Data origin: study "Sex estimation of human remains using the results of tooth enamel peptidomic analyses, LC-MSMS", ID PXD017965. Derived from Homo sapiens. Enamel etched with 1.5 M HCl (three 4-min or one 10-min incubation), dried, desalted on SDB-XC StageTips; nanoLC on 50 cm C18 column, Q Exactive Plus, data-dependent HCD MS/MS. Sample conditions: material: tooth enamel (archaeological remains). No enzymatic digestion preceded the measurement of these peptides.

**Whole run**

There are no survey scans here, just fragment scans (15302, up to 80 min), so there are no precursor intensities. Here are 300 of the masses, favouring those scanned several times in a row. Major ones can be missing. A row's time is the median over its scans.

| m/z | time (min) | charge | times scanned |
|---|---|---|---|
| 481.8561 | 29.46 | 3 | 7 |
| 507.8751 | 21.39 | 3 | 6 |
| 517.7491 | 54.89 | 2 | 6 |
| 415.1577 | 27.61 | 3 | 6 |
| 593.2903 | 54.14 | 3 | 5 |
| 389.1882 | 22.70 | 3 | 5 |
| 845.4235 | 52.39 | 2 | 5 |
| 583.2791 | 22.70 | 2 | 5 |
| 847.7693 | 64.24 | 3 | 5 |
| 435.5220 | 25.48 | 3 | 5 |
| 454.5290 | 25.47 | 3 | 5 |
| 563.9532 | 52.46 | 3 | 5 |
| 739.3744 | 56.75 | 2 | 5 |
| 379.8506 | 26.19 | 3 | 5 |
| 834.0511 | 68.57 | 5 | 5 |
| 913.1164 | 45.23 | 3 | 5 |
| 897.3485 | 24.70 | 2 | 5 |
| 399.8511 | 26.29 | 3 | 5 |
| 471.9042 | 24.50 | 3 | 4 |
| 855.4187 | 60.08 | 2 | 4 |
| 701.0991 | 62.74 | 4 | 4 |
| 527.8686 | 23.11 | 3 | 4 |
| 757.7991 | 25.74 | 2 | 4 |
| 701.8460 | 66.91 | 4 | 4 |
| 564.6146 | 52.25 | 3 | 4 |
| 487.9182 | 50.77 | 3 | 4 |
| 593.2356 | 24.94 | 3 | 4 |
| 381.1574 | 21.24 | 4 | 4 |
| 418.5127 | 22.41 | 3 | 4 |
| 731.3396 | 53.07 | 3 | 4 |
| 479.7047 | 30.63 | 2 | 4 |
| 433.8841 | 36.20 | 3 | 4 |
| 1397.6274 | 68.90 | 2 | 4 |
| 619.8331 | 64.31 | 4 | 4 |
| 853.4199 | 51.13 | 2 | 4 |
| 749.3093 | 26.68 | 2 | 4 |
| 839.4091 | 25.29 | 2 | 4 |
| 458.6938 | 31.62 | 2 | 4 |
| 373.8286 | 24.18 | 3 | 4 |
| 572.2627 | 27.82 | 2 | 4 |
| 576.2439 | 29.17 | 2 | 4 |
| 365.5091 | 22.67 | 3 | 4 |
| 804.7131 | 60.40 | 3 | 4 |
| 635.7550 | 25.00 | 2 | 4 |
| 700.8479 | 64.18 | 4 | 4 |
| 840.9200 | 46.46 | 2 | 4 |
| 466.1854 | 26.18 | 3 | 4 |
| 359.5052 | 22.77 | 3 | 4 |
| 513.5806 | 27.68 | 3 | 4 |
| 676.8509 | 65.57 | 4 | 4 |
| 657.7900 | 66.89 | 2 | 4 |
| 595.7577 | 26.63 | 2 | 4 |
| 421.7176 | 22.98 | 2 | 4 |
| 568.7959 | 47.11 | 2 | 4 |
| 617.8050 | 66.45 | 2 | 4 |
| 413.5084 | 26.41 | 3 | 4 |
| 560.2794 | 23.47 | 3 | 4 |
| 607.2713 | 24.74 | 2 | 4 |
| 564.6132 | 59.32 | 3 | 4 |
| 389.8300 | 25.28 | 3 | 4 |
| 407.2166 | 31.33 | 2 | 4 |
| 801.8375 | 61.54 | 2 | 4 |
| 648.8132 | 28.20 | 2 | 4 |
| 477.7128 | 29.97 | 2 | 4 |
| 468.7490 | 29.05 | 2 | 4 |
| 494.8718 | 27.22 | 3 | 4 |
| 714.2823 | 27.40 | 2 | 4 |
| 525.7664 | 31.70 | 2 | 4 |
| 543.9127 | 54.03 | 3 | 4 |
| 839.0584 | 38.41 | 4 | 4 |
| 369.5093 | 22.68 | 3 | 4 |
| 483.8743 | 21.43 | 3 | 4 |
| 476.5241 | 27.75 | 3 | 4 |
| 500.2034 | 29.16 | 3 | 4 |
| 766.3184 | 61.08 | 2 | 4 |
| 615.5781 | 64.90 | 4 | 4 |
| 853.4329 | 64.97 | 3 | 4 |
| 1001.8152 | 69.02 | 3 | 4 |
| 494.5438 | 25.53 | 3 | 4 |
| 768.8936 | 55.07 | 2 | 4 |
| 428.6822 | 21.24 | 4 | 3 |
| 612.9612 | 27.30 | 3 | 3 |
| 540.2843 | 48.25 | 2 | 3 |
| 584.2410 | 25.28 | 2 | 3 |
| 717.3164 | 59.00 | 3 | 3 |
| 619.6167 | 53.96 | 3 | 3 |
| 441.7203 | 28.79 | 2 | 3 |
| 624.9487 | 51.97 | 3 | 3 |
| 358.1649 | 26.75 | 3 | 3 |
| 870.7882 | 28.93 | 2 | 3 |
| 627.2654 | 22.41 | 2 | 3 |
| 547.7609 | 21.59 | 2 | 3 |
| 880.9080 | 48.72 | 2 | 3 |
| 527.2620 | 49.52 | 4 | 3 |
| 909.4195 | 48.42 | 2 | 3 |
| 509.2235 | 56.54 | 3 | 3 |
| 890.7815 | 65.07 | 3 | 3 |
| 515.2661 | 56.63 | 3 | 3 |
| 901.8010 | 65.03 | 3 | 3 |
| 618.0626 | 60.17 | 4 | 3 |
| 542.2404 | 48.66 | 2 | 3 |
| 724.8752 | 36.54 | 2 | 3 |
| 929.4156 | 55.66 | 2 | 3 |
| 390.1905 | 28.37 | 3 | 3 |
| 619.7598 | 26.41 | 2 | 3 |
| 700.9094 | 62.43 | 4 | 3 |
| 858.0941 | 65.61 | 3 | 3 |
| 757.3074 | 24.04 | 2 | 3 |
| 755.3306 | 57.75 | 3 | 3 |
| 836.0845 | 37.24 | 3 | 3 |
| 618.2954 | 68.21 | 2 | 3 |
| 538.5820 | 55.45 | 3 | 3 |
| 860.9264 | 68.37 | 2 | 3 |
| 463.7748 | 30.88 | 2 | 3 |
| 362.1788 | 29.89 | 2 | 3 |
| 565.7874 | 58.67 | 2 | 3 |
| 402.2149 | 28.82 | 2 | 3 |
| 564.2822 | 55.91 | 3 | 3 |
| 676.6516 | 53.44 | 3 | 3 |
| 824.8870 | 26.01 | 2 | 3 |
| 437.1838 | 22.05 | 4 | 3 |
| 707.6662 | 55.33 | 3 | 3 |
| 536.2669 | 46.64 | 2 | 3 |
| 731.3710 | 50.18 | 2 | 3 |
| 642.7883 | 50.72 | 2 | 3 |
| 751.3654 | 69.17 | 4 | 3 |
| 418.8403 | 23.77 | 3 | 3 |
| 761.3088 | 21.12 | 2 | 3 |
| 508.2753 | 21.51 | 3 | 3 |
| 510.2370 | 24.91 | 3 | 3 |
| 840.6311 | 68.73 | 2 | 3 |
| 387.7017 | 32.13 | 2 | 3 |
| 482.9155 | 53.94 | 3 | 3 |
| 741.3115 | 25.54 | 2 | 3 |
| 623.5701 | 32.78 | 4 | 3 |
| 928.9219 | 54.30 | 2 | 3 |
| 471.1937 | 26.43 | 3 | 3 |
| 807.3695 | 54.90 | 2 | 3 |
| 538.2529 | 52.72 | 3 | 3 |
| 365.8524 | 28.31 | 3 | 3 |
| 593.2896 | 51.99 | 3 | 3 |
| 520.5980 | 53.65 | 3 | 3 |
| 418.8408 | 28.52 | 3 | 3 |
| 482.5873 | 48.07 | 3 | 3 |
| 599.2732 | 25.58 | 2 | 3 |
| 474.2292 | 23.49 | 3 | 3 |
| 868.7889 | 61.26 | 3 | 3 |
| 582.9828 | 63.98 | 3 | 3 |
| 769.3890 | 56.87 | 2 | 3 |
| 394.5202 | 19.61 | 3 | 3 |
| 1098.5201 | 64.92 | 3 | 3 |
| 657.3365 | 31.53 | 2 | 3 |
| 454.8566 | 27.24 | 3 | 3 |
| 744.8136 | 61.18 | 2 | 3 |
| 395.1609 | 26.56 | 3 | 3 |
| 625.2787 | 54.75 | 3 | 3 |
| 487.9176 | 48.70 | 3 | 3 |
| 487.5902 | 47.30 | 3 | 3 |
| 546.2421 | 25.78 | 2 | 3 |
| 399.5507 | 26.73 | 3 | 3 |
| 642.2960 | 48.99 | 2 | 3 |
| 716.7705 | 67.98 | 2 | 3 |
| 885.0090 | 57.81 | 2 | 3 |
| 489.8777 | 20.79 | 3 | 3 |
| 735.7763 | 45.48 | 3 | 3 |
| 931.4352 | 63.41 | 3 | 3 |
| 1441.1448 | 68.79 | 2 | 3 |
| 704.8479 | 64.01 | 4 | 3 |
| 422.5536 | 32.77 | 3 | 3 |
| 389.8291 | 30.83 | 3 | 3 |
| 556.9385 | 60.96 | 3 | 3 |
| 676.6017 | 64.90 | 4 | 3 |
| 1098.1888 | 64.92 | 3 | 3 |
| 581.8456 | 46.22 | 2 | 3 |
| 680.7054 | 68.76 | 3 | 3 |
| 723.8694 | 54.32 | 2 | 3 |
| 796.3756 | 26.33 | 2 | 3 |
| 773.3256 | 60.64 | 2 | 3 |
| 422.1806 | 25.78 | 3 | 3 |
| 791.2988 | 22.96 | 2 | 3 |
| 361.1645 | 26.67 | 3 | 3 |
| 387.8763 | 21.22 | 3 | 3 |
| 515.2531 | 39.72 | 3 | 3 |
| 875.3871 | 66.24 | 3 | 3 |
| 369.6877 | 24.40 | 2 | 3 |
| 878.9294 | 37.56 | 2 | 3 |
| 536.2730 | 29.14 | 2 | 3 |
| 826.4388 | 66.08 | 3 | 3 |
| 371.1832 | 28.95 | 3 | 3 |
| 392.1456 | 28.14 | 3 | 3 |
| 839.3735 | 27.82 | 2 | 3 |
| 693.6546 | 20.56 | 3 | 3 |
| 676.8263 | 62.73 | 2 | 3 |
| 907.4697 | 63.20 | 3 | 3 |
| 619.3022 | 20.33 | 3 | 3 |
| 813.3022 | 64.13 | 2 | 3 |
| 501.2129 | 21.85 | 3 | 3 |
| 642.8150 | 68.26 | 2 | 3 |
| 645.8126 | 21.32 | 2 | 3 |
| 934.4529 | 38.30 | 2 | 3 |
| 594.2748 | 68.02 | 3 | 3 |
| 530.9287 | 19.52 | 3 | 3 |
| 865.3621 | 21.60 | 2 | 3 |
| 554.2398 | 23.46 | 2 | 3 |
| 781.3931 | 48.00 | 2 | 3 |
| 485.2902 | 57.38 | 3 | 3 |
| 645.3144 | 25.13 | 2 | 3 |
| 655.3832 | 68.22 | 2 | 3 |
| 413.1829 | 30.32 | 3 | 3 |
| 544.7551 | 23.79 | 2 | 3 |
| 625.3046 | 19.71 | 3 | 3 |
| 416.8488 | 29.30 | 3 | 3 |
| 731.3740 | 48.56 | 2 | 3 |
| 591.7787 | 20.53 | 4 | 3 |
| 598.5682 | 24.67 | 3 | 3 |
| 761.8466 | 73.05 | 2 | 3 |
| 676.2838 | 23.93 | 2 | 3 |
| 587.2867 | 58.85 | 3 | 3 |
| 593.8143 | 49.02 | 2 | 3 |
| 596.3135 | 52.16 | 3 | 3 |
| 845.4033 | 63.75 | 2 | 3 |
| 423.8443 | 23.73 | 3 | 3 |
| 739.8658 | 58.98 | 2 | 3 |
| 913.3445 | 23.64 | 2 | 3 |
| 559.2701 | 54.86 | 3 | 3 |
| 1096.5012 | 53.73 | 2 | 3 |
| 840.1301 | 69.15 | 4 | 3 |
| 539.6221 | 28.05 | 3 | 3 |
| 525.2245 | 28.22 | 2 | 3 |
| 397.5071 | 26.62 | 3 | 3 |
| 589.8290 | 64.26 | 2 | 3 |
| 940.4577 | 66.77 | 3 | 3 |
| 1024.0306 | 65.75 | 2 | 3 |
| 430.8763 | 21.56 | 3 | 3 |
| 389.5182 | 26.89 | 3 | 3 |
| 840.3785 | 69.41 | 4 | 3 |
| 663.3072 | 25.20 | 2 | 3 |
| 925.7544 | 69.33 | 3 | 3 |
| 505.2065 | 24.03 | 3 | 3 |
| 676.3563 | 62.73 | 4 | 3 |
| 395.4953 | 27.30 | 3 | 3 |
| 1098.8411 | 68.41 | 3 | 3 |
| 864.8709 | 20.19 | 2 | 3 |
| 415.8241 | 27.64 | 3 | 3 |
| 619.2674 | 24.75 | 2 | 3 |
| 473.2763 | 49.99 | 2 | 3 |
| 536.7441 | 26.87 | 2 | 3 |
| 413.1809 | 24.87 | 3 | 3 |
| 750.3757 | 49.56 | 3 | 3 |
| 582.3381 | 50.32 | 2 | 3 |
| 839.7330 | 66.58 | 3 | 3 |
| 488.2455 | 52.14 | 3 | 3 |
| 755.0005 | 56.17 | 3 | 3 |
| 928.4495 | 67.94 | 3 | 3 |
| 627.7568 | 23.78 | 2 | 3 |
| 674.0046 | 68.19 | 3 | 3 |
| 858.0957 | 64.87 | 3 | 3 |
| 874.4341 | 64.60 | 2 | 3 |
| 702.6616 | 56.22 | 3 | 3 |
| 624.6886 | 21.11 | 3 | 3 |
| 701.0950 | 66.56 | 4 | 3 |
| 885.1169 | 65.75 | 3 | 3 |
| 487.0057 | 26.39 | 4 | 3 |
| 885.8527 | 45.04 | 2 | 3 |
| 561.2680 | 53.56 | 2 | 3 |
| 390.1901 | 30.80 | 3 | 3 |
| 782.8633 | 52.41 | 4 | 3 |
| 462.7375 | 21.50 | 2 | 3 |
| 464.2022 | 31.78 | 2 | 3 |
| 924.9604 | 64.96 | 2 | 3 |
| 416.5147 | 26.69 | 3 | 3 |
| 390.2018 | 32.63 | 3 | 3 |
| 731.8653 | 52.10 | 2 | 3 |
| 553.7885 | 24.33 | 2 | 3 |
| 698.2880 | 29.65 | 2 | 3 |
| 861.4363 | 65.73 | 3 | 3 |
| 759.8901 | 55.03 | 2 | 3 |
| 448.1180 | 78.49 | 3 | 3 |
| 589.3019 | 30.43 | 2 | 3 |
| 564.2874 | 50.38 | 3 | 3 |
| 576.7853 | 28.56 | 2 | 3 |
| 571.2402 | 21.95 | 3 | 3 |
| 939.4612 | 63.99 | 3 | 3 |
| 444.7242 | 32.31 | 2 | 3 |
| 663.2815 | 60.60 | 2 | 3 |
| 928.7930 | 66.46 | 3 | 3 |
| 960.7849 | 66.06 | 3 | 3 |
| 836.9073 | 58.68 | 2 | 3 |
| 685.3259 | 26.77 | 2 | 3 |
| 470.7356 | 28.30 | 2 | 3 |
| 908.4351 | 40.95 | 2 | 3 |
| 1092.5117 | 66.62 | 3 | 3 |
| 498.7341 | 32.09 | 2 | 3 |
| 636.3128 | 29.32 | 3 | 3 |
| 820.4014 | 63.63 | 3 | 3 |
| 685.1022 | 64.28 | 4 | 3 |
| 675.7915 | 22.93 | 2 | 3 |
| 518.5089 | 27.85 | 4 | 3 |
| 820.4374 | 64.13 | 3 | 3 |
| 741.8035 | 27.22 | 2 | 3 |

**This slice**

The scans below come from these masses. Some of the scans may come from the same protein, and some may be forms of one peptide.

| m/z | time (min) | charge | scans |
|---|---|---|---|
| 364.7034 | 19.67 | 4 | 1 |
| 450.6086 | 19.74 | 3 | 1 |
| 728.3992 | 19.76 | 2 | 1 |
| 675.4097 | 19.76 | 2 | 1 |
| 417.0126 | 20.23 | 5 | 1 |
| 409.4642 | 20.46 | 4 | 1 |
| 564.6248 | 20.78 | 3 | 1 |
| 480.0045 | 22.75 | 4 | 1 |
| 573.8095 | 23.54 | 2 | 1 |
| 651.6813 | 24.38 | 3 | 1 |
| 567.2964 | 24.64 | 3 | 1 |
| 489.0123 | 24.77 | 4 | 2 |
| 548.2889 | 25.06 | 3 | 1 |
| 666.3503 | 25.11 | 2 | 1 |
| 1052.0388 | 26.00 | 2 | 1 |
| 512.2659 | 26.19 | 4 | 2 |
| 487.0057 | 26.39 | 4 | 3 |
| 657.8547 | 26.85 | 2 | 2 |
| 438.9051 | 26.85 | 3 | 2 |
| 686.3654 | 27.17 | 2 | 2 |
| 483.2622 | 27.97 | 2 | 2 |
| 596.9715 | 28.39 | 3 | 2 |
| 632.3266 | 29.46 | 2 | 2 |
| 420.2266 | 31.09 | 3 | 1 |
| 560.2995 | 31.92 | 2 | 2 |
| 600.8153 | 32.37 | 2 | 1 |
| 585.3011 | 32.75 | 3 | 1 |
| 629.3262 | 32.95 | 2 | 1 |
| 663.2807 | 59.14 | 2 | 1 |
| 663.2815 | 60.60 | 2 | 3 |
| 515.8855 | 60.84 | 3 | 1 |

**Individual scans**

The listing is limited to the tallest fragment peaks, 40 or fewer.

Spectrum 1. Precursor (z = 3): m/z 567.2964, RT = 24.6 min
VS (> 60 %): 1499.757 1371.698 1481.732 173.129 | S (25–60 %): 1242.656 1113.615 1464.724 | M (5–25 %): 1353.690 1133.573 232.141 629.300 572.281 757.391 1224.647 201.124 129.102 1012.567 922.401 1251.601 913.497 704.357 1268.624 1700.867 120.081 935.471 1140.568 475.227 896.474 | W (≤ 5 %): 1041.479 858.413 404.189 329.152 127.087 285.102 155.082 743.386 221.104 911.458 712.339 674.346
Likeliest peptide: SLQEETVRKGPAGDRG
Probability correct: 0.99
Lower-ranked matches: nothing close
Protein: Collagen alpha-2(I) chain (COL1A2, P08123)
What each peak is:
127.09 → internal-GP-CO
155.08 → internal-GP
173.13 → a2
201.12 → b2
232.14 → y2
404.19 → y4
475.23 → y5
572.28 → y6
629.30 → y7
757.39 → y8
896.47 → y9-NH3
913.50 → y9
1012.57 → y10
1113.62 → y11
1224.65 → y12-H2O
1242.66 → y12
1371.70 → y13
1499.76 → y14

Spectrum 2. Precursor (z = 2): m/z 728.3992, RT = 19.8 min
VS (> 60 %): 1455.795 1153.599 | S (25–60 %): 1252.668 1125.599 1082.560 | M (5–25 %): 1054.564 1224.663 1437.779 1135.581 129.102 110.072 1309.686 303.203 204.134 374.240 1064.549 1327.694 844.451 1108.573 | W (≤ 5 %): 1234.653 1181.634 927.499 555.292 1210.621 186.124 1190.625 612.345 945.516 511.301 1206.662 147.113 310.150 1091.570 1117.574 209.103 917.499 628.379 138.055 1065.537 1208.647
Likeliest peptide: RITKESETHAVGK
Probability correct: 0.99
Lower-ranked matches: nothing close
Protein: Dentin sialophosphoprotein (DSPP, Q9NZW4)
What each peak is:
110.07 → imm H
129.10 → y1-H2O
147.11 → y1
186.12 → y2-H2O
204.13 → y2
209.10 → internal-HA
303.20 → y3
310.15 → internal-THA
374.24 → y4
511.30 → y5
612.35 → y6
628.38 → b5
844.45 → b7
927.50 → b8-H2O
1054.56 → a9
1064.55 → b9-H2O
1065.54 → b9-NH3
1082.56 → b9
1125.60 → a10
1135.58 → b10-H2O
1153.60 → b10
1224.66 → a11
1234.65 → b11-H2O
1252.67 → b11
1309.69 → b12
1455.80 → prec

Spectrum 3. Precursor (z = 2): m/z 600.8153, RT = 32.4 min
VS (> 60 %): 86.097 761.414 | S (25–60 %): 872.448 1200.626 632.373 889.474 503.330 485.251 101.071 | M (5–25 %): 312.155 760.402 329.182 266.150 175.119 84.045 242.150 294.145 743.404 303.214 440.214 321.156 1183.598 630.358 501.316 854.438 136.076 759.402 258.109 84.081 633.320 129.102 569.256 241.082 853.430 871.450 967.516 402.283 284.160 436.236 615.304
Likeliest peptide: (pyro)-QSLQEETVRK
Probability correct: 0.99
Lower-ranked matches: nothing close
Protein: Collagen alpha-2(I) chain (COL1A2, P08123)
What each peak is:
84.05 → a1
84.08 → imm K-NH3
86.10 → imm L/I
101.07 → imm Q
129.10 → y1-H2O
242.15 → internal-LQ
258.11 → internal-QE
284.16 → a3
294.15 → b3-H2O
303.21 → y2
312.16 → b3
329.18 → internal-SLQ
402.28 → y3
436.24 → y7-H2O++
440.21 → b4
503.33 → y4
569.26 → b5
632.37 → y5
743.40 → y6-H2O
761.41 → y6
872.45 → y7-NH3
889.47 → y7
1200.63 → prec

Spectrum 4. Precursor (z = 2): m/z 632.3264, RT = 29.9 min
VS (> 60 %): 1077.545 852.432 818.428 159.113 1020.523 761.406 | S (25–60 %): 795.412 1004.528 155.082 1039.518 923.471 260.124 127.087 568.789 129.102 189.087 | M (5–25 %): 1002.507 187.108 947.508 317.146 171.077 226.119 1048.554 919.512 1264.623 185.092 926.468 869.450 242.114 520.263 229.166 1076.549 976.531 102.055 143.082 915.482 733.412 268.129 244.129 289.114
Likeliest peptide: SVGPAGPRGPAGPSG
Probability correct: 0.99
Lower-ranked matches: nothing close
Protein: Collagen alpha-2(I) chain (COL1A2, P08123)
What each peak is:
127.09 → internal-GP-CO
155.08 → internal-GP
159.11 → a2
185.09 → internal-PS
187.11 → b2
226.12 → b3-H2O
242.11 → y3-H2O
244.13 → b3
260.12 → y3
317.15 → y4
761.41 → b9-H2O
795.41 → y9
852.43 → y10
919.51 → a11
923.47 → y11
947.51 → b11
976.53 → a12
1002.51 → y12-H2O
1004.53 → b12
1020.52 → y12
1077.55 → y13

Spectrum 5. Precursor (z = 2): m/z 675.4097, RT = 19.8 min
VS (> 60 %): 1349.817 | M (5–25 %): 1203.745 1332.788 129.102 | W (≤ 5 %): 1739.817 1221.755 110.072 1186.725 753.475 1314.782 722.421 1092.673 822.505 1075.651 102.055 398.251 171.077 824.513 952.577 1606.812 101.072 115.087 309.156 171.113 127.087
Likeliest peptide: GLARQAPKPRKQ
Probability correct: 0.99
Lower-ranked matches: nothing close
Protein: Dermcidin (DCD, P81605), a common contaminant
What each peak is:
101.07 → imm Q
171.11 → b2
398.25 → b4
753.48 → y6
824.51 → y7
952.58 → y8
1075.65 → b10
1186.73 → b11-NH3
1203.75 → b11
1349.82 → prec

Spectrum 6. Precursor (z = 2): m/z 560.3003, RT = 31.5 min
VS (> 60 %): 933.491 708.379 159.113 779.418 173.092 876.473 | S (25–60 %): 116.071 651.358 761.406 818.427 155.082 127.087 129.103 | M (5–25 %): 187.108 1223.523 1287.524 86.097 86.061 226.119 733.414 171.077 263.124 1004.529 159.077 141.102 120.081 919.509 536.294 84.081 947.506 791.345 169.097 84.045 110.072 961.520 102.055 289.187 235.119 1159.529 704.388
Relative to scan 4, the neutral mass is about 144.05 Da lighter. The peaks in common include that scan's b2, b11 and b12. Moved by the same mass: scan 4's y3 to 116.07 (y1 here), y4 to 173.09 (y2 here), y9 to 651.36 (y7 here), y10 to 708.38 (y8 here), y13 to 933.49 (y11 here).
Likeliest peptide: SVGPAGPRGPAGP
Probability correct: 0.99
Lower-ranked matches: nothing close
Protein: Collagen alpha-2(I) chain (COL1A2, P08123)
What each peak is:
116.07 → y1
155.08 → y2-H2O
159.11 → a2
169.10 → b2-H2O
173.09 → y2
187.11 → b2
226.12 → b3-H2O
536.29 → internal-PAGPRG
651.36 → y7
704.39 → b8-H2O
708.38 → y8
761.41 → b9-H2O
779.42 → b9
876.47 → b10
919.51 → a11
933.49 → y11
947.51 → b11
1004.53 → b12

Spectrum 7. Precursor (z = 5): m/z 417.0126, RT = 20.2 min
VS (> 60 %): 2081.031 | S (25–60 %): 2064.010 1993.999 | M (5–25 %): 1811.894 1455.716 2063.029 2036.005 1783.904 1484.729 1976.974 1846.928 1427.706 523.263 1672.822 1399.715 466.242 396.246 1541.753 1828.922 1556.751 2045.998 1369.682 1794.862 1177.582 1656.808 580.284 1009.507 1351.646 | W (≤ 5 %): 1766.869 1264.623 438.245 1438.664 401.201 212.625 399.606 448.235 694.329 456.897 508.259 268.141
Likeliest peptide: (pyro)-QRRTTSSSTRRSGGGGGRFS
Probability correct: 0.99
Lower-ranked matches: nothing close
Protein: Keratin, type II cytoskeletal 1 (KRT1, P04264) (or a close relative), a common contaminant
What each peak is:
212.63 → b3++
268.14 → b2
396.25 → a3
448.24 → y4-H2O
456.90 → y14+++
466.24 → y4
508.26 → b4-NH3
523.26 → y5
580.28 → y6
694.33 → y8
1177.58 → y12-NH3
1264.62 → y13-NH3
1351.65 → y14-NH3
1427.71 → b13-NH3
1455.72 → y15
1484.73 → b14-NH3
1541.75 → b15-NH3
1556.75 → y16
1672.82 → b17
1811.89 → b18-NH3
1828.92 → b18
2081.03 → prec

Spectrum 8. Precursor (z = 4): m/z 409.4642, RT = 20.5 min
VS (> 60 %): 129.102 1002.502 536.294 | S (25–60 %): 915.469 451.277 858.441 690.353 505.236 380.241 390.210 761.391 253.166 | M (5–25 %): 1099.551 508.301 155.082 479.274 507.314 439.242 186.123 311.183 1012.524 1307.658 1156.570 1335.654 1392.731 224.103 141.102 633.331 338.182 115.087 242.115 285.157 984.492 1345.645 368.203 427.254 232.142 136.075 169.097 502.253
Likeliest peptide: PRGPAGPSGPAGKDGRTG
Probability correct: 0.99
Lower-ranked matches: nothing close
Protein: Collagen alpha-2(I) chain (COL1A2, P08123)
What each peak is:
141.10 → internal-PA-CO
155.08 → internal-GP
169.10 → internal-PA
186.12 → internal-GK
224.10 → internal-GPS-H2O
242.12 → internal-GPS
311.18 → b3
390.21 → y4
451.28 → a5
479.27 → b5
505.24 → y5
508.30 → a6
536.29 → b6
633.33 → y6
690.35 → y7
761.39 → y8
858.44 → y9
915.47 → y10
984.49 → b12-H2O
1099.55 → y12
1156.57 → y13

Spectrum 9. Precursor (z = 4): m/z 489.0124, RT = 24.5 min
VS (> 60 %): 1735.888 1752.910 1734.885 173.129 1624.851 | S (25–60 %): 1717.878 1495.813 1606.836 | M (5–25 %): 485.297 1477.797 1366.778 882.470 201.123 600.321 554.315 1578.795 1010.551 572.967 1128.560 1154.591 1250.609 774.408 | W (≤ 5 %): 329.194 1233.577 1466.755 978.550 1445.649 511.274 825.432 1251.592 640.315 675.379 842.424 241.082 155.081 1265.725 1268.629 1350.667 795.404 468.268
Compared with scan 1, the neutral mass is about 253.15 Da heavier. Recurring here: that scan's b2. Moved by the same mass: scan 1's y2 to 485.30 (y4 here), y6 to 825.43 (y8 here), y7 to 882.47 (y9 here), y8 to 1010.55 (y10 here), y10 to 1265.73 (y12 here).
Likeliest peptide: SLQEETVRKGPAGDRGPR
Probability correct: 0.99
Lower-ranked matches: nothing close
Protein: Collagen alpha-2(I) chain (COL1A2, P08123)
What each peak is:
155.08 → internal-GP
173.13 → a2
201.12 → b2
329.19 → y3
468.27 → y4-NH3
485.30 → y4
600.32 → y5
640.32 → y6-NH3
675.38 → y13-NH3++
825.43 → y8
882.47 → y9
1010.55 → y10
1265.73 → y12
1366.78 → y13
1477.80 → y14-H2O
1495.81 → y14
1606.84 → b15-H2O
1624.85 → b15
1734.89 → y16-H2O
1735.89 → y16-NH3
1752.91 → y16

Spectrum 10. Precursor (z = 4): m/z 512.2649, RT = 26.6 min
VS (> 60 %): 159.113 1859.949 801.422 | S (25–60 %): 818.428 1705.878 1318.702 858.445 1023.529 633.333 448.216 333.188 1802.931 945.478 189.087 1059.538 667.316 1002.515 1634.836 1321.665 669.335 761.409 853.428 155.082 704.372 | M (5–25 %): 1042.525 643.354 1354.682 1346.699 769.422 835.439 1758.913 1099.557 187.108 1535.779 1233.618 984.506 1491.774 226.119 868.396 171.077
Relative to scan 4, this peptide measures about 782.39 Da heavier. Recurring here: that scan's b2. Moved by the same mass: that scan's y3 to 1042.53 (y11 here), y4 to 1099.56 (y12 here), y10 to 1634.84 (y18 here), y11 to 1705.88 (y19 here), y12 to 1802.93 (y20 here).
Likeliest peptide: SVGPAGPRGPAGPSGPAGKDGRT
Probability correct: 0.99
Lower-ranked matches: nothing close
Protein: Collagen alpha-2(I) chain (COL1A2, P08123)
What each peak is:
155.08 → internal-GP
159.11 → a2
187.11 → b2
226.12 → b3-H2O
333.19 → y3
448.22 → y4
633.33 → y6
704.37 → y7
761.41 → b9-H2O
801.42 → y8
858.45 → y9
945.48 → y10
1023.53 → prec++
1042.53 → y11
1099.56 → y12
1634.84 → y18
1705.88 → y19
1802.93 → y20
1859.95 → y21

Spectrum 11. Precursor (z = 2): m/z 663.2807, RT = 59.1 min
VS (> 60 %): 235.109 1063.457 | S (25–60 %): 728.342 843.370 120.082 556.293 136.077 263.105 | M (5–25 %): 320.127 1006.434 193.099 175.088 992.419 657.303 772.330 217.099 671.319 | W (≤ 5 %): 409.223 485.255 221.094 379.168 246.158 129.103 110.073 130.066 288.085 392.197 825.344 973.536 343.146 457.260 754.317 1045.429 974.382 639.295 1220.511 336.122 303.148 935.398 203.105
Likeliest peptide: DFGYDGDFYRA
Probability correct: 0.99
Lower-ranked matches: nothing close
Protein: Collagen alpha-2(I) chain (COL1A2, P08123)
What each peak is:
120.08 → imm F
136.08 → imm Y
193.10 → internal-GY-CO
221.09 → internal-GY
235.11 → a2
246.16 → y2
263.11 → b2
288.09 → internal-DGD
320.13 → b3
336.12 → internal-GYD
392.20 → y3-NH3
409.22 → y3
556.29 → y4
671.32 → y5
728.34 → y6
843.37 → y7
1006.43 → y8
1063.46 → y9

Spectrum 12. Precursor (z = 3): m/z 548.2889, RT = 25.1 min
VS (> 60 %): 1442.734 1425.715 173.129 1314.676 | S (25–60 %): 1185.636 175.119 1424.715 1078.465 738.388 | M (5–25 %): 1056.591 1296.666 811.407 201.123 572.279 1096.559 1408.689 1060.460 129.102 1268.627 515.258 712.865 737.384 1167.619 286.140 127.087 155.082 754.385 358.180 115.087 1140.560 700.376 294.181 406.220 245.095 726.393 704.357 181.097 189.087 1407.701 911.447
Against scan 1, the neutral mass is about 57.02 Da lighter. Shared peaks include that scan's b2. Shifted by that mass: that scan's y2 to 175.12 (y1 here), y6 to 515.26 (y5 here), y7 to 572.28 (y6 here), y8 to 700.38 (y7 here), y11 to 1056.59 (y10 here).
Likeliest peptide: SLQEETVRKGPAGDR
Probability correct: 0.99
Lower-ranked matches: nothing close
Protein: Collagen alpha-2(I) chain (COL1A2, P08123)
What each peak is:
127.09 → internal-GP-CO
155.08 → internal-GP
173.13 → a2
175.12 → y1
201.12 → b2
515.26 → y5
572.28 → y6
700.38 → y7
712.87 → y13-H2O++
1056.59 → y10
1167.62 → y11-H2O
1185.64 → y11
1314.68 → y12
1424.72 → y13-H2O
1425.72 → y13-NH3
1442.73 → y13

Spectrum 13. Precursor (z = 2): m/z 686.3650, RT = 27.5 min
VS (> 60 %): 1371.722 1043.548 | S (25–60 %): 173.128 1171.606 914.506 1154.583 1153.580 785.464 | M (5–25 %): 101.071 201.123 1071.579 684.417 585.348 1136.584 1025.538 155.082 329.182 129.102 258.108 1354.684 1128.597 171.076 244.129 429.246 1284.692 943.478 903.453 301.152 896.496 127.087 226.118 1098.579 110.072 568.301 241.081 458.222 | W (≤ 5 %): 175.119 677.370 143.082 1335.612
Compared with scan 12, the neutral mass is about 271.13 Da lighter. Recurring here: scan 12's b2. Moved by the same mass: scan 12's y5 to 244.13 (y3 here), y6 to 301.15 (y4 here), y7 to 429.25 (y5 here), y10 to 785.46 (y8 here), y11 to 914.51 (y9 here).
Likeliest peptide: SLQEETVRKGPAG
Probability correct: 0.99
Lower-ranked matches: nothing close
Protein: Collagen alpha-2(I) chain (COL1A2, P08123)
What each peak is:
101.07 → imm Q
127.09 → internal-GP-CO
155.08 → internal-GP
173.13 → a2
201.12 → b2
226.12 → y3-H2O
244.13 → y3
258.11 → internal-QE
301.15 → y4
329.18 → b3
429.25 → y5
458.22 → b4
585.35 → y6
684.42 → y7
785.46 → y8
896.50 → y9-H2O
914.51 → y9
943.48 → b8
1025.54 → y10-H2O
1043.55 → y10
1071.58 → b9
1128.60 → b10
1154.58 → y11-NH3
1171.61 → y11
1284.69 → y12
1371.72 → prec

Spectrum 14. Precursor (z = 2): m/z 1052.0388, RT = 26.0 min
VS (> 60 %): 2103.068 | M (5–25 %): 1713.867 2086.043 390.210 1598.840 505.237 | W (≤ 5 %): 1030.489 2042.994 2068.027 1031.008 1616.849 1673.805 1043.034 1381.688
Likeliest peptide: SVGPAGPRGPAGPSGPAGKDGRTG
Probability correct: 0.60
Lower-ranked matches: something else [0.40]
Protein: Collagen alpha-2(I) chain (COL1A2, P08123), if the peptide is right
What each peak is:
390.21 → y4
505.24 → y5
1043.03 → prec-H2O++
1381.69 → y16
1598.84 → b19
1713.87 → b20
2103.07 → prec

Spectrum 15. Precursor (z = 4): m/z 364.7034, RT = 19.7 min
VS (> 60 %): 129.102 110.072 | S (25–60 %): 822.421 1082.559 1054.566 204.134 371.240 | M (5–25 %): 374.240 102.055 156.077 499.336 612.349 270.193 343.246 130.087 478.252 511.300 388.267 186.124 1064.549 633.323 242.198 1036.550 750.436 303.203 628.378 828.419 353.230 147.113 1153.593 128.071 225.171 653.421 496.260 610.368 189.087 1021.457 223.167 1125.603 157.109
The same neutral mass as scan 2, at another charge and at about the same time. Shared peaks include that scan's b9, b10, y1, y2, y3, y4, y5 and y6.
Likeliest peptide: RITKESETHAVGK
Probability correct: 0.99
Lower-ranked matches: nothing close
Protein: Dentin sialophosphoprotein (DSPP, Q9NZW4)
What each peak is:
102.06 → imm E
110.07 → imm H
129.10 → y1-H2O
130.09 → y1-NH3
147.11 → y1
186.12 → b3++
204.13 → y2
242.20 → a2
270.19 → b2
303.20 → y3
343.25 → a3
353.23 → b3-H2O
371.24 → b3
374.24 → y4
499.34 → b4
511.30 → y5
610.37 → b5-H2O
612.35 → y6
628.38 → b5
828.42 → y8
1054.57 → a9
1064.55 → b9-H2O
1082.56 → b9
1125.60 → a10
1153.59 → b10

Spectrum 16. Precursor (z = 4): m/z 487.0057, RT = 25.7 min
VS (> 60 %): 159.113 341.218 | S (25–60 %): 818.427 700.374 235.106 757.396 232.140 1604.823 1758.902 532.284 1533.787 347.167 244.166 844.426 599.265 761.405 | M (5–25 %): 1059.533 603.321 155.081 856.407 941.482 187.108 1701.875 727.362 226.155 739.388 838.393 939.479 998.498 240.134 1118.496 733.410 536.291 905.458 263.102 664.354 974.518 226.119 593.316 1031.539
Against scan 10, this peptide measures about 101.04 Da lighter. The peaks in common include scan 10's b2. Shifted by that mass: scan 10's y6 to 532.28 (y5 here), y7 to 603.32 (y6 here), y8 to 700.37 (y7 here), y9 to 757.40 (y8 here), y10 to 844.43 (y9 here).
Likeliest peptide: SVGPAGPRGPAGPSGPAGKDGR
Probability correct: 0.99
Lower-ranked matches: nothing close
Protein: Collagen alpha-2(I) chain (COL1A2, P08123)
What each peak is:
155.08 → internal-GP
159.11 → a2
187.11 → b2
226.12 → b3-H2O
232.14 → y2
347.17 → y3
532.28 → y5
536.29 → internal-PAGPRG
603.32 → y6
700.37 → y7
727.36 → b18-NH3++
739.39 → y8-H2O
757.40 → y8
761.41 → b9-H2O
844.43 → y9
941.48 → y10
998.50 → y11
1533.79 → y17
1604.82 → y18
1701.88 → y19
1758.90 → y20

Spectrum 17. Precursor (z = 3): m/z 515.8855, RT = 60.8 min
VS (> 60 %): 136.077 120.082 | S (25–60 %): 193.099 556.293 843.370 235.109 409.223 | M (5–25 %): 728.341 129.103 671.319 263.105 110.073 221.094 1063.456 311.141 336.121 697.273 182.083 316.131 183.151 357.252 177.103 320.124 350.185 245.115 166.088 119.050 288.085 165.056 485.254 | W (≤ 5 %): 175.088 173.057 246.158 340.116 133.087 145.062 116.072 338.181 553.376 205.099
Compared with scan 11, the neutral mass is about 220.09 Da heavier. Recurring here: that scan's y2, y3, y4, y5, y6, y7 and y9.
Likeliest peptide: GYDFGYDGDFYRA
Probability correct: 0.90
Lower-ranked matches: nothing close
Protein: Collagen alpha-2(I) chain (COL1A2, P08123)
What each peak is:
120.08 → imm F
136.08 → imm Y
145.06 → internal-DG-CO
173.06 → internal-DG
177.10 → internal-FG-CO
193.10 → a2
205.10 → internal-FG
221.09 → b2
235.11 → internal-DF-CO
246.16 → y2
263.11 → internal-DF
288.09 → internal-DGD
311.14 → internal-FY
320.12 → internal-DFG
336.12 → b3
409.22 → y3
556.29 → y4
671.32 → y5
728.34 → y6
843.37 → y7
1063.46 → y9

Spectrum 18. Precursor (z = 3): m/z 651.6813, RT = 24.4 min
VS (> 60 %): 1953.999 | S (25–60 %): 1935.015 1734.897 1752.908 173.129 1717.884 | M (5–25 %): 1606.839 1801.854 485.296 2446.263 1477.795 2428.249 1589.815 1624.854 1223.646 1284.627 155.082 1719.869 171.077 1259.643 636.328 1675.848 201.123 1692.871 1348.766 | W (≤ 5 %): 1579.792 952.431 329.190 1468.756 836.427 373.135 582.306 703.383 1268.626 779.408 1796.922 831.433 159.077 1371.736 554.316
The same neutral mass as scan 9, in a different charge state and at about the same time. Recurring here: scan 9's b2, b15, y3, y4 and y16.
Likeliest peptide: SLQEETVRKGPAGDRGPR
Probability correct: 0.60
Lower-ranked matches: something else [0.40]
Protein: Collagen alpha-2(I) chain (COL1A2, P08123), if the peptide is right
What each peak is:
173.13 → a2
201.12 → b2
329.19 → y3
485.30 → y4
582.31 → y5-H2O
1348.77 → y13-H2O
1468.76 → b14
1477.80 → y14-H2O
1606.84 → b15-H2O
1624.85 → b15
1734.90 → y16-H2O
1752.91 → y16

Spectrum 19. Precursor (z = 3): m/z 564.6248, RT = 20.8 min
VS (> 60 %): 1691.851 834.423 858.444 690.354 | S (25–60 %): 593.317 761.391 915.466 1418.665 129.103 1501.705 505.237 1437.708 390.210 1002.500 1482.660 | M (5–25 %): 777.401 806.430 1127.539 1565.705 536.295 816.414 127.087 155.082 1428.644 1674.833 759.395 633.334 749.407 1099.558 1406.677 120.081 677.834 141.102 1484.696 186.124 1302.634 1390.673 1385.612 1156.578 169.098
Against scan 8, the neutral mass is about 57.02 Da heavier. Recurring here: scan 8's y5, y6, y7, y8, y9, y10, y12 and y13. Moved by the same mass: scan 8's b5 to 536.30 (b6 here), b6 to 593.32 (b7 here).
Likeliest peptide: GPRGPAGPSGPAGKDGRTG
Probability correct: 0.99
Lower-ranked matches: nothing close
Protein: Collagen alpha-2(I) chain (COL1A2, P08123)
What each peak is:
127.09 → a2
141.10 → internal-PA-CO
155.08 → b2
169.10 → internal-PA
186.12 → internal-GK
390.21 → y4
505.24 → y5
536.30 → b6
593.32 → b7
633.33 → y6
690.35 → y7
749.41 → a9
759.40 → b9-H2O
761.39 → y8
777.40 → b9
806.43 → a10
816.41 → b10-H2O
834.42 → b10
858.44 → y9
915.47 → y10
1099.56 → y12
1156.58 → y13
1691.85 → prec

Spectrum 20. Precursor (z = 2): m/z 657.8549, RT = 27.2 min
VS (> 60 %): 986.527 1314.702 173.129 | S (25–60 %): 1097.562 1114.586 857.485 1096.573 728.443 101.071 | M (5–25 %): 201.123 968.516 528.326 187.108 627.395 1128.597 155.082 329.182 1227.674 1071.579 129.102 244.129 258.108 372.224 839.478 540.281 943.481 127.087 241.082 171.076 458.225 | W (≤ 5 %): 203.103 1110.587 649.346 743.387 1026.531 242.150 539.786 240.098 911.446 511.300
Against scan 13, this peptide measures about 57.02 Da lighter. The peaks in common include scan 13's b2, b3, b4, b8, b9 and b10. Shifted by that mass: that scan's y3 to 187.11 (y2 here), y4 to 244.13 (y3 here), y5 to 372.22 (y4 here), y6 to 528.33 (y5 here), y7 to 627.40 (y6 here).
Likeliest peptide: SLQEETVRKGPA
Probability correct: 0.99
Lower-ranked matches: nothing close
Protein: Collagen alpha-2(I) chain (COL1A2, P08123)
What each peak is:
101.07 → imm Q
127.09 → internal-GP-CO
155.08 → internal-GP
173.13 → a2
187.11 → y2
201.12 → b2
240.10 → internal-QE-H2O
242.15 → internal-LQ
244.13 → y3
258.11 → internal-QE
329.18 → b3
372.22 → y4
458.23 → b4
511.30 → y5-NH3
528.33 → y5
627.40 → y6
649.35 → prec-NH3++
728.44 → y7
839.48 → y8-H2O
857.49 → y8
943.48 → b8
968.52 → y9-H2O
986.53 → y9
1071.58 → b9
1096.57 → y10-H2O
1097.56 → y10-NH3
1110.59 → b10-H2O
1114.59 → y10
1128.60 → b10
1227.67 → y11
1314.70 → prec

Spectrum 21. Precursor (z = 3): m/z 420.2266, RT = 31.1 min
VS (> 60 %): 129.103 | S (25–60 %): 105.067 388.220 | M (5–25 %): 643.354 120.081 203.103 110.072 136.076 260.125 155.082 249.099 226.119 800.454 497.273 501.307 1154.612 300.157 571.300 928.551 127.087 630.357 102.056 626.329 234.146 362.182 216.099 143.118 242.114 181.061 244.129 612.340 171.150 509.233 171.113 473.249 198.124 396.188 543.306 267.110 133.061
Likeliest peptide: SQDKGIEIKGPS
Probability correct: 0.99
Lower-ranked matches: nothing close
Protein: Dentin sialophosphoprotein (DSPP, Q9NZW4)
What each peak is:
102.06 → imm E
203.10 → y2
216.10 → b2
242.11 → y3-H2O
260.13 → y3
300.16 → internal-GIE
388.22 → y4
501.31 → y5
612.34 → y6-H2O
800.45 → y8
928.55 → y9
1154.61 → y11-NH3

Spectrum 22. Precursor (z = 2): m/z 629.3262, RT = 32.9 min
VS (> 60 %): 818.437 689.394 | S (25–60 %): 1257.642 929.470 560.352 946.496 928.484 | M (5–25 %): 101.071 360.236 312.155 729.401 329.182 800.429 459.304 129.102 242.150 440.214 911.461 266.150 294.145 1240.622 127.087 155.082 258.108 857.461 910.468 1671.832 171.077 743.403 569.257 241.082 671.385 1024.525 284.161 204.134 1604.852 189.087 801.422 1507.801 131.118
Compared with scan 3, the neutral mass is about 57.02 Da heavier. Recurring here: scan 3's b3, b4 and b5. Moved by the same mass: that scan's y2 to 360.24 (y3 here), y3 to 459.30 (y4 here), y4 to 560.35 (y5 here), y5 to 689.39 (y6 here), y6 to 818.44 (y7 here).
Likeliest peptide: (pyro)-QSLQEETVRKG
Probability correct: 0.99
Lower-ranked matches: nothing close
Protein: Collagen alpha-2(I) chain (COL1A2, P08123)
What each peak is:
101.07 → imm Q
171.08 → a2
204.13 → y2
242.15 → internal-LQ
258.11 → internal-QE
284.16 → a3
294.15 → b3-H2O
312.16 → b3
329.18 → internal-SLQ
360.24 → y3
440.21 → b4
459.30 → y4
560.35 → y5
569.26 → b5
671.39 → y6-H2O
689.39 → y6
800.43 → y7-H2O
818.44 → y7
928.48 → y8-H2O
929.47 → y8-NH3
946.50 → y8
1257.64 → prec

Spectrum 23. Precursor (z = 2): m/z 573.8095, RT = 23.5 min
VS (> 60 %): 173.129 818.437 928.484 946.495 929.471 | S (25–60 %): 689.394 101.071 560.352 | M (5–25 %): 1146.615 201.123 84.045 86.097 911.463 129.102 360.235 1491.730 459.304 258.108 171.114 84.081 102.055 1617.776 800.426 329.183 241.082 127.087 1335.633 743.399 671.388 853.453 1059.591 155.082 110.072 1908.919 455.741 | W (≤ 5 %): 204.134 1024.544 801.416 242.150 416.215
Relative to scan 20, the neutral mass is about 168.09 Da lighter. The peaks in common include scan 20's b2 and b3. Moved by the same mass: that scan's y4 to 204.13 (y2 here), y5 to 360.24 (y3 here), y6 to 459.30 (y4 here), y7 to 560.35 (y5 here), y8 to 689.39 (y6 here).
Likeliest peptide: SLQEETVRKG
Probability correct: 0.99
Lower-ranked matches: nothing close
Protein: Collagen alpha-2(I) chain (COL1A2, P08123)
What each peak is:
84.05 → imm E-H2O
84.08 → imm K-NH3
86.10 → imm L/I
101.07 → imm Q
102.06 → imm E
173.13 → a2
201.12 → b2
204.13 → y2
242.15 → internal-LQ
258.11 → internal-QE
329.18 → b3
360.24 → y3
459.30 → y4
560.35 → y5
671.39 → y6-H2O
689.39 → y6
800.43 → y7-H2O
801.42 → y7-NH3
818.44 → y7
928.48 → y8-H2O
929.47 → y8-NH3
946.50 → y8
1146.62 → prec

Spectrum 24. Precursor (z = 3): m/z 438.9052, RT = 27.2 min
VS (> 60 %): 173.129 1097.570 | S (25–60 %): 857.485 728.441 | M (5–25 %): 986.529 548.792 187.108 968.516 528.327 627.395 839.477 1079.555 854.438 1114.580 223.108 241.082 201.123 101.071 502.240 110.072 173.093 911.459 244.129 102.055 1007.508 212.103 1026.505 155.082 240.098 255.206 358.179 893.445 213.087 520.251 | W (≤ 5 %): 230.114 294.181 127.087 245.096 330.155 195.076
The same neutral mass as scan 20, in a different charge state and at about the same time. Recurring here: that scan's y2, y3, y5, y6, y7, y8, y9 and y10.
Likeliest peptide: SLQEETVRKGPA
Probability correct: 0.99
Lower-ranked matches: nothing close
Protein: Collagen alpha-2(I) chain (COL1A2, P08123)
What each peak is:
101.07 → imm Q
102.06 → imm E
127.09 → internal-GP-CO
155.08 → internal-GP
173.13 → a2
187.11 → y2
201.12 → b2
244.13 → y3
528.33 → y5
548.79 → y10-H2O++
627.40 → y6
728.44 → y7
839.48 → y8-H2O
857.49 → y8
968.52 → y9-H2O
986.53 → y9
1114.58 → y10

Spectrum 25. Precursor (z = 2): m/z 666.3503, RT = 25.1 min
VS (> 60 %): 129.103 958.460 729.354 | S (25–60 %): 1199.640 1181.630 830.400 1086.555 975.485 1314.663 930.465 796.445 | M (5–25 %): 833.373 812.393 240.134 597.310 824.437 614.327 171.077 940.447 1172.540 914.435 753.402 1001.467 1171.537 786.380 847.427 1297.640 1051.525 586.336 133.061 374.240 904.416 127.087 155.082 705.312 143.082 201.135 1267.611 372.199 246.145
Likeliest peptide: SQRIEDTQKLN
Probability correct: 0.99
Lower-ranked matches: nothing close
Protein: Dentin sialophosphoprotein (DSPP, Q9NZW4)
What each peak is:
133.06 → y1
246.15 → y2
372.20 → b3
374.24 → y3
614.33 → b5
729.35 → b6
812.39 → b7-H2O
830.40 → b7
930.47 → a8
940.45 → b8-H2O
958.46 → b8
1086.56 → b9
1181.63 → b10-H2O
1199.64 → b10

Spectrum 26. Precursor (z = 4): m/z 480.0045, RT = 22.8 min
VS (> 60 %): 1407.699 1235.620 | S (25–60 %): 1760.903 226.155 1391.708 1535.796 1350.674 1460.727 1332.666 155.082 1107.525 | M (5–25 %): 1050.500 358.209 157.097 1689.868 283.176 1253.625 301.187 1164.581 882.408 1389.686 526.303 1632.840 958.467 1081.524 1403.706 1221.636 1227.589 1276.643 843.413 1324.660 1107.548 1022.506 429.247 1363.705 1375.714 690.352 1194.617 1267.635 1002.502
Likeliest peptide: GPAGPRGPAGPSGPAGKDGRTG
Probability correct: 0.60
Lower-ranked matches: something else [0.40]
Protein: Collagen alpha-2(I) chain (COL1A2, P08123), if the peptide is right
What each peak is:
155.08 → b2
690.35 → y7
1002.50 → b12
1081.52 → y12-H2O
1324.66 → y15

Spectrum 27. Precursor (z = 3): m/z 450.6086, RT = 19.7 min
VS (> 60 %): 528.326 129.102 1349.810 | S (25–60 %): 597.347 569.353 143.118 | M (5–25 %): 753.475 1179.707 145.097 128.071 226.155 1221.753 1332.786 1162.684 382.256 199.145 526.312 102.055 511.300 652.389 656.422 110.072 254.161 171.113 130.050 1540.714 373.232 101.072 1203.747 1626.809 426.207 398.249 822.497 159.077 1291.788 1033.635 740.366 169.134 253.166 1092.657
Same neutral mass as scan 5, at another charge and at about the same time. Recurring here: that scan's b2, b4, b11 and y6.
Likeliest peptide: GLARQAPKPRKQ
Probability correct: 0.99
Lower-ranked matches: nothing close
Protein: Dermcidin (DCD, P81605), a common contaminant
What each peak is:
101.07 → imm Q
130.05 → y1-NH3
143.12 → a2
171.11 → b2
226.16 → internal-PK
254.16 → internal-PR
382.26 → internal-KPR
398.25 → b4
511.30 → y4-NH3
526.31 → b5
528.33 → y4
569.35 → a6
597.35 → b6
656.42 → y5
753.48 → y6
822.50 → b8
1162.68 → y10-NH3
1179.71 → y10
1203.75 → b11
1349.81 → prec

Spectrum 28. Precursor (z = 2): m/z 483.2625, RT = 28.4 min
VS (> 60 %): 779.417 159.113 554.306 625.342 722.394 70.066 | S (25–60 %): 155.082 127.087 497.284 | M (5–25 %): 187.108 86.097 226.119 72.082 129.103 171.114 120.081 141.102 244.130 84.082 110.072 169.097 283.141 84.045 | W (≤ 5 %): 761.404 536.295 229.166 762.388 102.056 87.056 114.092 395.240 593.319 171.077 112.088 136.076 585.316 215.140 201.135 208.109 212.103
Relative to scan 6, this peptide measures about 154.08 Da lighter. Recurring here: that scan's b2 and b9. Shifted by that mass: that scan's b10 to 722.39 (b8 here), y7 to 497.28 (y5 here), y8 to 554.31 (y6 here).
Likeliest peptide: SVGPAGPRGPA
Probability correct: 0.99
Lower-ranked matches: nothing close
Protein: Collagen alpha-2(I) chain (COL1A2, P08123)
What each peak is:
70.07 → imm P
72.08 → imm V
112.09 → imm R-NH3
127.09 → internal-GP-CO
155.08 → internal-GP
159.11 → a2
169.10 → b2-H2O
187.11 → b2
226.12 → b3-H2O
244.13 → b3
283.14 → internal-GPAG
497.28 → y5
536.30 → internal-PAGPRG
554.31 → y6
625.34 → y7
722.39 → b8
761.40 → b9-H2O
762.39 → b9-NH3
779.42 → b9

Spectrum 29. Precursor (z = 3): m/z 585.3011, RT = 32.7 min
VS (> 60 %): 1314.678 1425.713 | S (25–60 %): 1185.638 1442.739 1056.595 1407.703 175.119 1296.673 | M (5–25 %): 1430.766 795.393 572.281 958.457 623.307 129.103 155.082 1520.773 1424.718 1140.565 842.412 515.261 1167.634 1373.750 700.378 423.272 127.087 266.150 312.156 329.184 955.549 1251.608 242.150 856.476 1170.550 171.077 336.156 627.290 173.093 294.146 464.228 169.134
Relative to scan 22, the neutral mass is about 496.24 Da heavier. Recurring here: that scan's b3. Shifted by that mass: that scan's y2 to 700.38 (y7 here), y3 to 856.48 (y8 here), y4 to 955.55 (y9 here), y5 to 1056.60 (y10 here), y6 to 1185.64 (y11 here).
Likeliest peptide: (pyro)-QSLQEETVRKGPAGDR
Probability correct: 0.99
Lower-ranked matches: nothing close
Protein: Collagen alpha-2(I) chain (COL1A2, P08123)
What each peak is:
127.09 → internal-GP-CO
155.08 → internal-GP
171.08 → a2
175.12 → y1
242.15 → internal-LQ
294.15 → b3-H2O
312.16 → b3
329.18 → internal-SLQ
515.26 → y5
572.28 → y6
700.38 → y7
856.48 → y8
955.55 → y9
1056.60 → y10
1167.63 → y11-H2O
1185.64 → y11
1296.67 → y12-H2O
1314.68 → y12
1424.72 → y13-H2O
1425.71 → y13-NH3
1442.74 → y13

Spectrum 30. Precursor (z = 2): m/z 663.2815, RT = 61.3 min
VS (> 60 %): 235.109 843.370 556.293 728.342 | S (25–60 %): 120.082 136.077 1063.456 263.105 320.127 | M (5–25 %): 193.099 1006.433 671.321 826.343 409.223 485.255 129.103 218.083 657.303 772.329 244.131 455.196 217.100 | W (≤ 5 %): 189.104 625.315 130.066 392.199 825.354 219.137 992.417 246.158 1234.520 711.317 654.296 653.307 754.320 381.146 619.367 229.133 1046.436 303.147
The same precursor as scan 11, but 2 min later. Shared peaks include that scan's y2, y3, y4, y5, y6, y7, y8 and y9.
Likeliest peptide: DFGYDGDFYRA
Probability correct: 0.90
Lower-ranked matches: nothing close
Protein: Collagen alpha-2(I) chain (COL1A2, P08123)
What each peak is:
120.08 → imm F
136.08 → imm Y
229.13 → y2-NH3
235.11 → a2
246.16 → y2
263.11 → b2
320.13 → b3
392.20 → y3-NH3
409.22 → y3
556.29 → y4
653.31 → y5-H2O
654.30 → y5-NH3
671.32 → y5
711.32 → y6-NH3
728.34 → y6
825.35 → y7-H2O
826.34 → y7-NH3
843.37 → y7
1006.43 → y8
1046.44 → y9-NH3
1063.46 → y9

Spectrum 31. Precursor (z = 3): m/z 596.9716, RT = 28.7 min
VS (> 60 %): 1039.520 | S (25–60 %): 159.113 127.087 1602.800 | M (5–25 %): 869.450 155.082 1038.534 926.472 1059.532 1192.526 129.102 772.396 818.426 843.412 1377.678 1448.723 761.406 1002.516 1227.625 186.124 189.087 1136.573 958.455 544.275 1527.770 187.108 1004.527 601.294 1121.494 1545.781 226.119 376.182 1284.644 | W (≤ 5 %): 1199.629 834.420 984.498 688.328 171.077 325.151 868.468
Against scan 16, this peptide measures about 156.10 Da lighter. Shared peaks include that scan's b2. Shifted by that mass: that scan's y5 to 376.18 (y4 here), y7 to 544.28 (y6 here), y8 to 601.29 (y7 here), y9 to 688.33 (y8 here), y17 to 1377.68 (y16 here).
Likeliest peptide: SVGPAGPRGPAGPSGPAGKDG
Probability correct: 0.90
Lower-ranked matches: nothing close
Protein: Collagen alpha-2(I) chain (COL1A2, P08123)
What each peak is:
159.11 → a2
187.11 → b2
226.12 → b3-H2O
376.18 → y4
544.28 → y6
601.29 → y7
688.33 → y8
761.41 → b9-H2O
1004.53 → b12
1227.63 → b15-H2O
1377.68 → y16
1448.72 → y17
1527.77 → y18-H2O
1545.78 → y18
1602.80 → y19

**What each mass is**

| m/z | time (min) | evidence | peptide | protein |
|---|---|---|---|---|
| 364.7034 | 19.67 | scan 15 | RITKESETHAVGK | DSPP |
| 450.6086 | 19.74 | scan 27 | GLARQAPKPRKQ | DCD, a contaminant |
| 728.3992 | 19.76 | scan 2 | RITKESETHAVGK | DSPP |
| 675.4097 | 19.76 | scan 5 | GLARQAPKPRKQ | DCD, a contaminant |
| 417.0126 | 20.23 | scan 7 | (pyro)-QRRTTSSSTRRSGGGGGRFS | KRT1 (or a close relative), a contaminant |
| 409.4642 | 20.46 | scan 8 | PRGPAGPSGPAGKDGRTG | COL1A2 |
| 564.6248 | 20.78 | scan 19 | GPRGPAGPSGPAGKDGRTG | COL1A2 |
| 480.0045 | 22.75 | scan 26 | GPAGPRGPAGPSGPAGKDGRTG (uncertain) | COL1A2, if the peptide is right |
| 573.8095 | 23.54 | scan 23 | SLQEETVRKG | COL1A2 |
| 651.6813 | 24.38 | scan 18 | SLQEETVRKGPAGDRGPR (uncertain) | COL1A2, if the peptide is right |
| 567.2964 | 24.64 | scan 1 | SLQEETVRKGPAGDRG | COL1A2 |
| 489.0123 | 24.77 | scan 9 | SLQEETVRKGPAGDRGPR | COL1A2 |
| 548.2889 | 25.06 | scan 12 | SLQEETVRKGPAGDR | COL1A2 |
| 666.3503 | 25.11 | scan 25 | SQRIEDTQKLN | DSPP |
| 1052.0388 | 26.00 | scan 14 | SVGPAGPRGPAGPSGPAGKDGRTG (uncertain) | COL1A2, if the peptide is right |
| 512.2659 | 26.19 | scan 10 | SVGPAGPRGPAGPSGPAGKDGRT | COL1A2 |
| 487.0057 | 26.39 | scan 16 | SVGPAGPRGPAGPSGPAGKDGR | COL1A2 |
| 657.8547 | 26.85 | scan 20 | SLQEETVRKGPA | COL1A2 |
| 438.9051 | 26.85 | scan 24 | SLQEETVRKGPA | COL1A2 |
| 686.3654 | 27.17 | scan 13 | SLQEETVRKGPAG | COL1A2 |
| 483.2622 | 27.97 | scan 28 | SVGPAGPRGPA | COL1A2 |
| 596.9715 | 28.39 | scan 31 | SVGPAGPRGPAGPSGPAGKDG | COL1A2 |
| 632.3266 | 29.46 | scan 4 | SVGPAGPRGPAGPSG | COL1A2 |
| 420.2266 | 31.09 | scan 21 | SQDKGIEIKGPS | DSPP |
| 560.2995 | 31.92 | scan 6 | SVGPAGPRGPAGP | COL1A2 |
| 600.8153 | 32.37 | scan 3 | (pyro)-QSLQEETVRK | COL1A2 |
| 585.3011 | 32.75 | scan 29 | (pyro)-QSLQEETVRKGPAGDR | COL1A2 |
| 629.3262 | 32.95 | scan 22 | (pyro)-QSLQEETVRKG | COL1A2 |
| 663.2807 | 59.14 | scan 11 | DFGYDGDFYRA | COL1A2 |
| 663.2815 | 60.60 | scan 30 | DFGYDGDFYRA | COL1A2 |
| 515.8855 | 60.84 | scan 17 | GYDFGYDGDFYRA | COL1A2 |

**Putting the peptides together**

- Scans 1, 3, 4, 6, 8, 9, 10, 11, 12, 13, 16, 17, 19, 20, 22, 23, 24, 28, 29, 30 and 31: 19 peptides of Collagen alpha-2(I) chain (COL1A2, P08123). These scans cover residues 23-41, 1046-1069 and 1107-1119 of its 1366 residues. Scans 14, 18 and 26 may belong here too.
- Scans 2, 15, 21 and 25: 3 peptides of Dentin sialophosphoprotein (DSPP, Q9NZW4). These scans cover residues 338-348 and 358-382 of its 1301 residues.